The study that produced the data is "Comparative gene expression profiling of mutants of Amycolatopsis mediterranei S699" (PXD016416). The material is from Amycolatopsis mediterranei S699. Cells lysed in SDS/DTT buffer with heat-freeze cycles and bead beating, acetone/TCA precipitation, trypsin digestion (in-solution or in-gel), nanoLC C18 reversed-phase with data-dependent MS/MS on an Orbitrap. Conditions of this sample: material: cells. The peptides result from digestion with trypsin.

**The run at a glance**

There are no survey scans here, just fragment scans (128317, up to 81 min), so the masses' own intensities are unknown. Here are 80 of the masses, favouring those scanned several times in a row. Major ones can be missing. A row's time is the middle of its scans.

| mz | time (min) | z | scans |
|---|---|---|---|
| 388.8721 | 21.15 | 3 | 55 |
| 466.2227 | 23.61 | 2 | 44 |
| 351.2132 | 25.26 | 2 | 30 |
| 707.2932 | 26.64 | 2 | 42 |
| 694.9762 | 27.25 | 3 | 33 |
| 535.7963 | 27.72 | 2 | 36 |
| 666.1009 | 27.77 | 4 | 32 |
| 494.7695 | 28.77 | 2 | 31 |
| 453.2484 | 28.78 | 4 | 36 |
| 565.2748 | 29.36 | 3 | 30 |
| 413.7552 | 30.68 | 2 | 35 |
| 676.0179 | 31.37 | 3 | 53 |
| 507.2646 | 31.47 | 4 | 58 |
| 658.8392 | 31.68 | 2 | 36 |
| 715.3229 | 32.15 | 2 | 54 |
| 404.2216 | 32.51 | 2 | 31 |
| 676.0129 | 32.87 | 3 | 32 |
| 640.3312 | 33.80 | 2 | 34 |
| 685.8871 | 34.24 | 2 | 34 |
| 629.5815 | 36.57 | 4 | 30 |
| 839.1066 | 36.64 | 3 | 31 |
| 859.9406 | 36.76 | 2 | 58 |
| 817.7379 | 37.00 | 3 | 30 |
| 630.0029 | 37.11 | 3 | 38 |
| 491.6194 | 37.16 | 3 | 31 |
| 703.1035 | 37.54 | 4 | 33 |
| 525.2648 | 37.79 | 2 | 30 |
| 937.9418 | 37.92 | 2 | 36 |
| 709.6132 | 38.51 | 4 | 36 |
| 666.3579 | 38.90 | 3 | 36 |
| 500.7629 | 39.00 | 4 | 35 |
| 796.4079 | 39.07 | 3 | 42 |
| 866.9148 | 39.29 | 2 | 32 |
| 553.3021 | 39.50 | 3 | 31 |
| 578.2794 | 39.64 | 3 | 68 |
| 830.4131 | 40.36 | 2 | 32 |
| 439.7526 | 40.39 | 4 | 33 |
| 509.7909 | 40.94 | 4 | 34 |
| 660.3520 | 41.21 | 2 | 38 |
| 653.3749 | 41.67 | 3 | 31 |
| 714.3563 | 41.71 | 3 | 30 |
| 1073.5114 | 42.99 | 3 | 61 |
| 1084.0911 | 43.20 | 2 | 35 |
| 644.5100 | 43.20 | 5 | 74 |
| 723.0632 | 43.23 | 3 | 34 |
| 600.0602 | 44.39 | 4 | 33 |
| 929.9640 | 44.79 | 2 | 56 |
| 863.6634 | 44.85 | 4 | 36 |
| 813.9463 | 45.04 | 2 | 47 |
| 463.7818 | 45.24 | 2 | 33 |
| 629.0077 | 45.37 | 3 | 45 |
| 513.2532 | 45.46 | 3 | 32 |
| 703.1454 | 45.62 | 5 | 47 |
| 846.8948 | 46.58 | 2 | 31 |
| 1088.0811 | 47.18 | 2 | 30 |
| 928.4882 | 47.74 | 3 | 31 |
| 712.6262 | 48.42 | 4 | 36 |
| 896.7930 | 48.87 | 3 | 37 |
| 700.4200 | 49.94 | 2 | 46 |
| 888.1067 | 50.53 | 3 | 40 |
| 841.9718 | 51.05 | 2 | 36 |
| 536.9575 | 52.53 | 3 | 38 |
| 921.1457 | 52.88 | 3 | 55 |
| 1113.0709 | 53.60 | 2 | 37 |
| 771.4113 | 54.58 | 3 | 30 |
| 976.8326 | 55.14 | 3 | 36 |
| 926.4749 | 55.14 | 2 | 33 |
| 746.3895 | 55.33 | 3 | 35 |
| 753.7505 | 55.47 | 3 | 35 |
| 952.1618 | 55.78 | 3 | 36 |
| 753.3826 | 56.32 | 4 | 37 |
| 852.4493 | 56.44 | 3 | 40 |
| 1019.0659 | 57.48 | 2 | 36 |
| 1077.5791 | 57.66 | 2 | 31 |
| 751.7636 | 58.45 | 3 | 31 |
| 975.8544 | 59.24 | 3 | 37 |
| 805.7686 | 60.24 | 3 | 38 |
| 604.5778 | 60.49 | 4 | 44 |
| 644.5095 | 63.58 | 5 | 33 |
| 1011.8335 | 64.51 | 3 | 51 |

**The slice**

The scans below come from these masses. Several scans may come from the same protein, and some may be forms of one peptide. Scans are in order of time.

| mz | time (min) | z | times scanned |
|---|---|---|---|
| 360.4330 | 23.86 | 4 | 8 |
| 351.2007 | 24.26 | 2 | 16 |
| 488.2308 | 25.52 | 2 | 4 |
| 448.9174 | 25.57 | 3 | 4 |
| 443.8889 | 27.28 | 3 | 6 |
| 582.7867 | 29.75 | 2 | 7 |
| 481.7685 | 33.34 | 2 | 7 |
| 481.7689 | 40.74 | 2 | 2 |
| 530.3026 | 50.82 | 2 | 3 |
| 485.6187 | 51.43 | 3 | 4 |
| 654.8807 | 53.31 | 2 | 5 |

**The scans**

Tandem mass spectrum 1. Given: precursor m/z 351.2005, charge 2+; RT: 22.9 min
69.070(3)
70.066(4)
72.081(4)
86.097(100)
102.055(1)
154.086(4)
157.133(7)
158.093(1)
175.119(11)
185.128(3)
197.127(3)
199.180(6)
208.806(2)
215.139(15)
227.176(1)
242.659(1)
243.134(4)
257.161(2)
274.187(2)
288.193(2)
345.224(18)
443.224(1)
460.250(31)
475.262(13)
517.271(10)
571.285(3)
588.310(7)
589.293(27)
Peptide: LAGDAVR, 99%
Source protein: Valine--tRNA ligase (valS, A0A9R0UC02)
Labelled peaks: 175.119 y_1+ | 274.187 y_2+ | 345.224 y_3+ | 460.250 y_4+ | 517.271 y_5+ | 588.310 y_6+ | 185.128 b_2+ | 158.093 y_1-NH3+ | 257.161 y_2-NH3+ | 443.224 y_4-NH3+ | 571.285 y_6-NH3+ | 157.133 a_2+ | 72.081 imm V | 86.097 imm L/I

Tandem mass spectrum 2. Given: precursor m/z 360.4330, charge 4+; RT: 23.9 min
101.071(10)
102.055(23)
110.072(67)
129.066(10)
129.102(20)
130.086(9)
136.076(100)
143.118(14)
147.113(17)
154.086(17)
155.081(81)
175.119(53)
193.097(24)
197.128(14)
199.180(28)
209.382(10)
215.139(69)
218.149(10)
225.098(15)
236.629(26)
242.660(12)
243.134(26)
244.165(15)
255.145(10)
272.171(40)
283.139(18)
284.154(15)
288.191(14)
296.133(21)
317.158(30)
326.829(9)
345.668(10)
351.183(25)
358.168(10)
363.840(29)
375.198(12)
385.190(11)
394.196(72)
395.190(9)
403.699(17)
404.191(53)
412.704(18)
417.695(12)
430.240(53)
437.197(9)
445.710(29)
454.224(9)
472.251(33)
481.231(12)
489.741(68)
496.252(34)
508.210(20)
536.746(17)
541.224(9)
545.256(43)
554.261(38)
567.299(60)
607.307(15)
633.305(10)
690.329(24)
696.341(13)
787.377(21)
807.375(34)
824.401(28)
Peptide: unknown

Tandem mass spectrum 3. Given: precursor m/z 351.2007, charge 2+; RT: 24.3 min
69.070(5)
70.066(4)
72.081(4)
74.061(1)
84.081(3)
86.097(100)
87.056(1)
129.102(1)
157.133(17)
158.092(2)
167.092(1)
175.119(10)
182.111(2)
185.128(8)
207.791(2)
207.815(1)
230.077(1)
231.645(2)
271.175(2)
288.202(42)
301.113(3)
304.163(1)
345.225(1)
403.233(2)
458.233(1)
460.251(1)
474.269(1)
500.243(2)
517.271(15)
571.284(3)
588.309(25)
Same precursor as scan 1. The peaks in common include scan 1's b_2+, y_1+, y_3+, y_4+, y_5+ and y_6+.
Peptide: LAGDAVR, 98%
Source protein: Valine--tRNA ligase (valS, A0A9R0UC02)
Labelled peaks: 175.119 y_1+ | 345.225 y_3+ | 460.251 y_4+ | 517.271 y_5+ | 588.309 y_6+ | 185.128 b_2+ | 158.092 y_1-NH3+ | 500.243 y_5-NH3+ | 571.284 y_6-NH3+ | 157.133 a_2+ | 72.081 imm V | 86.097 imm L/I

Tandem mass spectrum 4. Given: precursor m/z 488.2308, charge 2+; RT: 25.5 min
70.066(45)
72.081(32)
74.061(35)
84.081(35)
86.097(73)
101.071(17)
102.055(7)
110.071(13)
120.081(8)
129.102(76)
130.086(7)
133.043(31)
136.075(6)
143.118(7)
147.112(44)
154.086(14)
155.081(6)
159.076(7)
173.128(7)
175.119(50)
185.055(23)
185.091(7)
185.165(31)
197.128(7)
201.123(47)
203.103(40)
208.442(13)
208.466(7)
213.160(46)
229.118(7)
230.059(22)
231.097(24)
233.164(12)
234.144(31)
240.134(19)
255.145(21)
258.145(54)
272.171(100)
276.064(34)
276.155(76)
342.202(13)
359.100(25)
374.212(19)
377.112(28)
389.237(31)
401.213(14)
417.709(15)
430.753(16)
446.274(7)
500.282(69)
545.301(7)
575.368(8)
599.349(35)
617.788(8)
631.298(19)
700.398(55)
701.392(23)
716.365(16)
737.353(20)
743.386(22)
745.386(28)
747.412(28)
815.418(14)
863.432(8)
Peptide: C[+57.0215]DTVVEPR, 99%
Source protein: Valine--tRNA ligase (valS, A0A9R0UC02)
Labelled peaks: 175.119 y_1+ | 272.171 y_2+ | 401.213 y_3+ | 500.282 y_4+ | 599.349 y_5+ | 700.398 y_6+ | 815.418 y_7+ | 276.064 b_2+ | 377.112 b_3+ | 255.145 y_2-NH3+ | 359.100 b_3-H2O+ | 133.043 a_1+ | 70.066 imm P | 72.081 imm V | 74.061 imm T | 102.055 imm E

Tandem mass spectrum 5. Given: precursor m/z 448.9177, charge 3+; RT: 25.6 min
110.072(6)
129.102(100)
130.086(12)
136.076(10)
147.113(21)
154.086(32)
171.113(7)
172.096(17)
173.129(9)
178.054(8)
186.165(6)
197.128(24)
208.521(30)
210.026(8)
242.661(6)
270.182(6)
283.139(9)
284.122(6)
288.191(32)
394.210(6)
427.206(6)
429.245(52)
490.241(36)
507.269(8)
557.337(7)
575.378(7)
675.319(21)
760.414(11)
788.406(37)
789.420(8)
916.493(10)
Peptide: FRADQGLKPGQK, 90%
Source protein: Valine--tRNA ligase (valS, A0A9R0UC02)
Labelled peaks: 147.113 y_1+ | 429.245 y_4+ | 557.337 y_5+ | 490.241 b_4+ | 675.319 b_6+ | 788.406 b_7+ | 916.493 b_8+ | 129.102 y_1-H2O+ | 130.086 y_1-NH3+ | 283.139 internal PGQ

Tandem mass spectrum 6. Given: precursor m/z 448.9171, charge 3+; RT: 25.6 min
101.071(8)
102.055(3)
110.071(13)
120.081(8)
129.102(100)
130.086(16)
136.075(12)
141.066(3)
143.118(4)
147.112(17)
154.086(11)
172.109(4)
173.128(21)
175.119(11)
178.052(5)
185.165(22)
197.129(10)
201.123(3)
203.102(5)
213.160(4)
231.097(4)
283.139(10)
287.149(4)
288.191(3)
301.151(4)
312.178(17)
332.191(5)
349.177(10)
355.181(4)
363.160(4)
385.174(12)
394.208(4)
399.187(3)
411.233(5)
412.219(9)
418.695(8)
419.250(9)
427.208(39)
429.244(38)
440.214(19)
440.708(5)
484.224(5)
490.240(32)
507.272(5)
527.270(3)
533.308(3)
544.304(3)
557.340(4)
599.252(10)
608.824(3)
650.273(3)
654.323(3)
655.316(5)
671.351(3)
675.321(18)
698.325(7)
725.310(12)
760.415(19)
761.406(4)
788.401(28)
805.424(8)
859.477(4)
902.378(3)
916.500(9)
Same precursor as scan 5 and at about the same time. The peaks in common include scan 5's b_4+, b_6+, b_7+, b_8+, y_1+, y_4+ and y_5+.
Peptide: FRADQGLKPGQK, 99%
Source protein: Valine--tRNA ligase (valS, A0A9R0UC02)
Labelled peaks: 147.112 y_1+ | 332.191 y_3+ | 429.244 y_4+ | 557.340 y_5+ | 490.240 b_4+ | 675.321 b_6+ | 788.401 b_7+ | 916.500 b_8+ | 507.272 b_9++ | 129.102 y_1-H2O+ | 130.086 y_1-NH3+ | 411.233 y_4-H2O+ | 412.219 y_4-NH3+ | 287.149 b_2-NH3+ | 527.270 b_10-NH3++ | 283.139 internal PGQ | 101.071 imm Q | 120.081 imm F

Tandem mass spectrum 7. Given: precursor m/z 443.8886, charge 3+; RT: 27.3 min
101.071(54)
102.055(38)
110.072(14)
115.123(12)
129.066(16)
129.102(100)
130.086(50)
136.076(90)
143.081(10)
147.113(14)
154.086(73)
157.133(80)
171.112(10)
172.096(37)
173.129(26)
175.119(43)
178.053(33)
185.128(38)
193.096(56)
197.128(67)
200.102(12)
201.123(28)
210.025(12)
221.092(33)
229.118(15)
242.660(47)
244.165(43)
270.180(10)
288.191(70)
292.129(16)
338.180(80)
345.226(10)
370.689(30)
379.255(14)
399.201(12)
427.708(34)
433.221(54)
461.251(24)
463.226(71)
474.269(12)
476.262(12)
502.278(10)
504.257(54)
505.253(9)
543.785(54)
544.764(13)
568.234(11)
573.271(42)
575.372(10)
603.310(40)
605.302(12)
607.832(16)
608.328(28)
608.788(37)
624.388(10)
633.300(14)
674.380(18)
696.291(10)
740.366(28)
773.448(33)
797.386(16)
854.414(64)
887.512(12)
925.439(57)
Peptide: LAGYAGGHEEAVR, 99%
Source protein: Valine--tRNA ligase (valS, A0A9R0UC02)
Labelled peaks: 175.119 y_1+ | 345.226 y_3+ | 474.269 y_4+ | 603.310 y_5+ | 740.366 y_6+ | 370.689 y_6++ | 797.386 y_7+ | 399.201 y_7++ | 854.414 y_8+ | 427.708 y_8++ | 925.439 y_9+ | 463.226 y_9++ | 544.764 y_10++ | 573.271 y_11++ | 608.788 y_12++ | 185.128 b_2+ | 157.133 a_2+ | 292.129 internal AGY | 102.055 imm E | 110.072 imm H | 136.076 imm Y

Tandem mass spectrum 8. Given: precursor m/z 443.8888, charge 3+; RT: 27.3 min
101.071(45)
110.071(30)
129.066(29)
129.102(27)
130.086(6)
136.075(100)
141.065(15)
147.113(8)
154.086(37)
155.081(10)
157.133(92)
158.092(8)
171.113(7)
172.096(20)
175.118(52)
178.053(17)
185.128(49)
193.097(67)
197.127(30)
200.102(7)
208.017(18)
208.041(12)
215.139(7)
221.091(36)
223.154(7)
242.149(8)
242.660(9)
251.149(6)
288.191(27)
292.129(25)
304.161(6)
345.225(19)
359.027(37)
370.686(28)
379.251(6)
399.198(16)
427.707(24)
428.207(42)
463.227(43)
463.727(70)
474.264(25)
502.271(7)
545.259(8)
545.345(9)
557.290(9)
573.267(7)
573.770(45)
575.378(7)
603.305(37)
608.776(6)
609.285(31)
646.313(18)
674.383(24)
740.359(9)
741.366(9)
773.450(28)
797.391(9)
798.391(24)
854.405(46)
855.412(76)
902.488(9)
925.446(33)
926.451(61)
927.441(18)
Same precursor as scan 7 and at about the same time. Shared peaks include that scan's y_6++, y_7+, y_7++, y_8+, y_8++, y_9+, y_9++ and y_11++.
Peptide: LAGYAGGHEEAVR, 99%
Source protein: Valine--tRNA ligase (valS, A0A9R0UC02)
Labelled peaks: 175.118 y_1+ | 345.225 y_3+ | 474.264 y_4+ | 603.305 y_5+ | 740.359 y_6+ | 370.686 y_6++ | 797.391 y_7+ | 399.198 y_7++ | 854.405 y_8+ | 427.707 y_8++ | 925.446 y_9+ | 463.227 y_9++ | 573.267 y_11++ | 185.128 b_2+ | 242.149 b_3+ | 158.092 y_1-NH3+ | 157.133 a_2+ | 292.129 internal AGY | 110.071 imm H | 136.075 imm Y

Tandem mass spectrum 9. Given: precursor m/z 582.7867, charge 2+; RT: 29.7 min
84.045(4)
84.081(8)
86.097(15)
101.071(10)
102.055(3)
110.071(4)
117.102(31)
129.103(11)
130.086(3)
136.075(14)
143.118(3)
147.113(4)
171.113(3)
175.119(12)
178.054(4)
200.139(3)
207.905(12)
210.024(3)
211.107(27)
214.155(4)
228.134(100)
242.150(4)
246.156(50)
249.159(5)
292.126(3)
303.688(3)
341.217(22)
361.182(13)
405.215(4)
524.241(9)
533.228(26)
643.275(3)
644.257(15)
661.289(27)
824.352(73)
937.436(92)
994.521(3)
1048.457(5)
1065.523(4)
Peptide: VQLYQGDDAR, 99%
Source protein: Valine--tRNA ligase (valS, A0A9R0UC02)
Labelled peaks: 175.119 y_1+ | 246.156 y_2+ | 361.182 y_3+ | 533.228 y_5+ | 661.289 y_6+ | 824.352 y_7+ | 937.436 y_8+ | 228.134 b_2+ | 341.217 b_3+ | 643.275 y_6-H2O+ | 644.257 y_6-NH3+ | 524.241 y_9-H2O++ | 211.107 b_2-NH3+ | 200.139 a_2+ | 214.155 internal QL-CO | 242.150 internal QL | 405.215 internal QLY | 84.045 imm Q-NH3 | 86.097 imm L/I | 101.071 imm Q | 136.075 imm Y

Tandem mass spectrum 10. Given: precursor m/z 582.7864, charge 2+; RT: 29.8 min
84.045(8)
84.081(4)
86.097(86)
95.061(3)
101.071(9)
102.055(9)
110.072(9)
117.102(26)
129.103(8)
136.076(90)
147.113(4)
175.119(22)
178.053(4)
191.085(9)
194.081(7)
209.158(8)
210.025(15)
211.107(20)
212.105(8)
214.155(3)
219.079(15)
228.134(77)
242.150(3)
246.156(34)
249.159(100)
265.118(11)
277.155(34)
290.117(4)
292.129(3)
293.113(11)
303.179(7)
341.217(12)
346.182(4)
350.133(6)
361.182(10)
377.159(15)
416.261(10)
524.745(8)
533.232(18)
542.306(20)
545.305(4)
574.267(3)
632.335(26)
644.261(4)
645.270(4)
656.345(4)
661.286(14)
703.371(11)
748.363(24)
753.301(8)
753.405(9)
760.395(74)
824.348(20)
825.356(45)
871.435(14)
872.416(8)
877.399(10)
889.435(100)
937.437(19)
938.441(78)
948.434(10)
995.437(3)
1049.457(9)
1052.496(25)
The same precursor as scan 9 and at about the same time. Recurring here: scan 9's b_3+, y_1+, y_2+, y_3+, y_5+, y_6+, y_7+ and y_8+.
Peptide: VQLYQGDDAR, 99%
Source protein: Valine--tRNA ligase (valS, A0A9R0UC02)
Labelled peaks: 175.119 y_1+ | 246.156 y_2+ | 361.182 y_3+ | 533.232 y_5+ | 661.286 y_6+ | 824.348 y_7+ | 937.437 y_8+ | 228.134 b_2+ | 341.217 b_3+ | 632.335 b_5+ | 644.261 y_6-NH3+ | 211.107 b_2-NH3+ | 574.267 precursor-NH3++ | 84.045 imm Q-NH3 | 86.097 imm L/I | 101.071 imm Q | 136.076 imm Y
Probably mixed in: IYEGASEIQR (2+), giving 277.155 b_2+ | 303.179 y_2+ | 416.261 y_3+ | 545.305 y_4+ | 703.371 y_6+ | 760.395 y_7+ | 889.435 y_8+ | 1052.496 y_9+

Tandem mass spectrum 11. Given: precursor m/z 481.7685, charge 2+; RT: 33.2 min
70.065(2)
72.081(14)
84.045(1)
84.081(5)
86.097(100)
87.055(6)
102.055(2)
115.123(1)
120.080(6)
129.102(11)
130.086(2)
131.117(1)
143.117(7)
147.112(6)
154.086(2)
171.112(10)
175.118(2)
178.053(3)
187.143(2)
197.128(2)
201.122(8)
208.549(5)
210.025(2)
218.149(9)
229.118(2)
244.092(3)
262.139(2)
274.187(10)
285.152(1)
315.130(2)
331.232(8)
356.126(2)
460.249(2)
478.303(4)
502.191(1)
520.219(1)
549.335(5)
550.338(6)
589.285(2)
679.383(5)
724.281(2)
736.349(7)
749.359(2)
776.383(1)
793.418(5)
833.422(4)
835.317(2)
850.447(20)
Peptide: LGNEAFIAK, 99%
Source protein: Valine--tRNA ligase (valS, A0A9R0UC02)
Labelled peaks: 147.112 y_1+ | 218.149 y_2+ | 331.232 y_3+ | 478.303 y_4+ | 549.335 y_5+ | 171.112 b_2+ | 285.152 b_3+ | 129.102 y_1-H2O+ | 130.086 y_1-NH3+ | 201.122 y_2-NH3+ | 143.117 a_2+ | 244.092 internal NE | 315.130 internal NEA | 84.045 imm E-H2O | 84.081 imm K-NH3 | 86.097 imm L/I | 87.055 imm N | 102.055 imm E | 120.080 imm F

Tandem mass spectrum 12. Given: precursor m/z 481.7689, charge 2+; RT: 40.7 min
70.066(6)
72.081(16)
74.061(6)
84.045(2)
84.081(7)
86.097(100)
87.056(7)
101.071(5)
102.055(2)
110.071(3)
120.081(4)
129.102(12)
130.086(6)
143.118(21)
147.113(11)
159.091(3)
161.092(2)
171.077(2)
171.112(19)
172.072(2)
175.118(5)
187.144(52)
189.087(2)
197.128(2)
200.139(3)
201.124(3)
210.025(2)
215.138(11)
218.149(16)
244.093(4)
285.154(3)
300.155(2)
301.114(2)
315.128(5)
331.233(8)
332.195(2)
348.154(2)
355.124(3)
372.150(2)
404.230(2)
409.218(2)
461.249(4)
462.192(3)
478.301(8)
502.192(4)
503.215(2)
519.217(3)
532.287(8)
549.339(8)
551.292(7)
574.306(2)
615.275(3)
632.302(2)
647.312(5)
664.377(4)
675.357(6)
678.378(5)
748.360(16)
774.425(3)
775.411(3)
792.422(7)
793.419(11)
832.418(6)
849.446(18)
The same precursor as scan 11, but 8 min later. Shared peaks include that scan's b_2+, b_3+, y_1+, y_2+, y_3+, y_4+ and y_5+.
Peptide: LGNEAFIAK, 99%
Source protein: Valine--tRNA ligase (valS, A0A9R0UC02)
Labelled peaks: 147.113 y_1+ | 218.149 y_2+ | 331.233 y_3+ | 478.301 y_4+ | 549.339 y_5+ | 678.378 y_6+ | 792.422 y_7+ | 849.446 y_8+ | 171.112 b_2+ | 285.154 b_3+ | 632.302 b_6+ | 129.102 y_1-H2O+ | 130.086 y_1-NH3+ | 200.139 y_2-H2O+ | 201.124 y_2-NH3+ | 832.418 y_8-NH3+ | 615.275 b_6-NH3+ | 143.118 a_2+ | 172.072 internal GN | 244.093 internal NE | 301.114 internal GNE | 315.128 internal NEA | 332.195 internal AFI | 348.154 internal EAF | 372.150 internal GNEA | 84.045 imm E-H2O | 84.081 imm K-NH3 | 86.097 imm L/I | 87.056 imm N | 102.055 imm E | 120.081 imm F
Probably mixed in: TLTDAGWAK (2+), giving 215.138 b_2+ | 404.230 y_3+ | 461.249 y_4+ | 532.287 y_5+ | 647.312 y_6+ | 748.360 y_7+

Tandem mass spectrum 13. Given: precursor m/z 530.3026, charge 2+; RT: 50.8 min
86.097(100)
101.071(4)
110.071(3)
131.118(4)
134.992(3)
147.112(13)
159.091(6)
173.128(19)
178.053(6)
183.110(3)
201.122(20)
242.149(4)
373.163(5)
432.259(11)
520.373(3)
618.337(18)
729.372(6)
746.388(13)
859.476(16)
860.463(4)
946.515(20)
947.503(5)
Peptide: LSLQWWVK, 99%
Source protein: Valine--tRNA ligase (valS, A0A9R0UC02)
Labelled peaks: 147.112 y_1+ | 432.259 y_3+ | 618.337 y_4+ | 746.388 y_5+ | 859.476 y_6+ | 946.515 y_7+ | 201.122 b_2+ | 729.372 y_5-NH3+ | 183.110 b_2-H2O+ | 173.128 a_2+ | 242.149 internal LQ | 373.163 internal WW | 86.097 imm L/I | 101.071 imm Q | 159.091 imm W

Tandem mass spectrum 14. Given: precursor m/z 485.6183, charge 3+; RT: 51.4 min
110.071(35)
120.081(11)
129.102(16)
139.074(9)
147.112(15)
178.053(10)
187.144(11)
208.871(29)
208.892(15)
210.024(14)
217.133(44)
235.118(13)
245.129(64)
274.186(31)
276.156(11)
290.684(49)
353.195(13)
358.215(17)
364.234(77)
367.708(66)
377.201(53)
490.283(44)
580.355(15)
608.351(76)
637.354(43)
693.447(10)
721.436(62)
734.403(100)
Peptide: LLHPFIPFITEK, 99%
Source protein: Valine--tRNA ligase (valS, A0A9R0UC02)
Labelled peaks: 147.112 y_1+ | 276.156 y_2+ | 377.201 y_3+ | 490.283 y_4+ | 637.354 y_5+ | 734.403 y_6+ | 367.708 y_6++ | 364.234 b_3+ | 608.351 b_5+ | 721.436 b_6+ | 129.102 y_1-H2O+ | 580.355 a_5+ | 217.133 internal PF-CO | 235.118 internal HP | 245.129 internal PF | 110.071 imm H | 120.081 imm F

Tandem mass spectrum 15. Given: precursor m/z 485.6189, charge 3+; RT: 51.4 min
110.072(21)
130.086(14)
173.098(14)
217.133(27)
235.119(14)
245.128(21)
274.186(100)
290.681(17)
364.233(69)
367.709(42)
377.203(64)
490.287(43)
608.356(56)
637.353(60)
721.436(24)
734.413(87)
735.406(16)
Same precursor as scan 14 and at about the same time. The peaks in common include that scan's b_3+, b_5+, b_6+, y_3+, y_4+, y_5+, y_6+ and y_6++.
Peptide: LLHPFIPFITEK, 99%
Source protein: Valine--tRNA ligase (valS, A0A9R0UC02)
Labelled peaks: 377.203 y_3+ | 490.287 y_4+ | 637.353 y_5+ | 734.413 y_6+ | 367.709 y_6++ | 364.233 b_3+ | 608.356 b_5+ | 721.436 b_6+ | 130.086 y_1-NH3+ | 217.133 internal PF-CO | 235.119 internal HP | 245.128 internal PF | 110.072 imm H

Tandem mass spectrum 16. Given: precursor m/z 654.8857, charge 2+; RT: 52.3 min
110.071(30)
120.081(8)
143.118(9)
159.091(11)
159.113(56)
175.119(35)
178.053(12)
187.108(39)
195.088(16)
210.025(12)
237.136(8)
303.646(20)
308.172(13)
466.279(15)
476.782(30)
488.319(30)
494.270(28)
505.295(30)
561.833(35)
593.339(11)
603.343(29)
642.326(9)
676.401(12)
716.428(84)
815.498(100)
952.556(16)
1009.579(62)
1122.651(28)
Peptide: SVLGHVLDTVLR, 99%
Source protein: Valine--tRNA ligase (valS, A0A9R0UC02)
Labelled peaks: 175.119 y_1+ | 488.319 y_4+ | 603.343 y_5+ | 716.428 y_6+ | 815.498 y_7+ | 952.556 y_8+ | 476.782 y_8++ | 1009.579 y_9+ | 505.295 y_9++ | 1122.651 y_10+ | 561.833 y_10++ | 187.108 b_2+ | 494.270 b_5+ | 593.339 b_6+ | 159.113 a_2+ | 466.279 a_5+ | 195.088 internal GH | 237.136 internal HV | 308.172 internal LGH | 110.071 imm H

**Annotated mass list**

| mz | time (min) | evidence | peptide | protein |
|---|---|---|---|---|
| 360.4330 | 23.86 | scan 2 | not assigned | - |
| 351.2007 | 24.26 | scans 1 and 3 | LAGDAVR | valS |
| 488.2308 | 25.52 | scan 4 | C[+57.0215]DTVVEPR | valS |
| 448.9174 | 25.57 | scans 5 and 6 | FRADQGLKPGQK | valS |
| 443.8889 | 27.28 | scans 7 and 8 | LAGYAGGHEEAVR | valS |
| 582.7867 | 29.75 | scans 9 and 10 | VQLYQGDDAR | valS |
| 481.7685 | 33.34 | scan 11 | LGNEAFIAK | valS |
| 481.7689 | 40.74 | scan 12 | LGNEAFIAK | valS |
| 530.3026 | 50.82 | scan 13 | LSLQWWVK | valS |
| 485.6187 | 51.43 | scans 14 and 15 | LLHPFIPFITEK | valS |
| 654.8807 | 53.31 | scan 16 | SVLGHVLDTVLR | valS |

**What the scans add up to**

- Scans 1, 3, 4, 5, 6, 7, 8, 9, 10, 11, 12, 13, 14, 15 and 16: 9 peptides of Valine--tRNA ligase (valS, A0A9R0UC02). These scans cover residues 354-369, 376-382, 657-666, 672-695, 740-751, 756-768 and 832-840 of its 873 residues.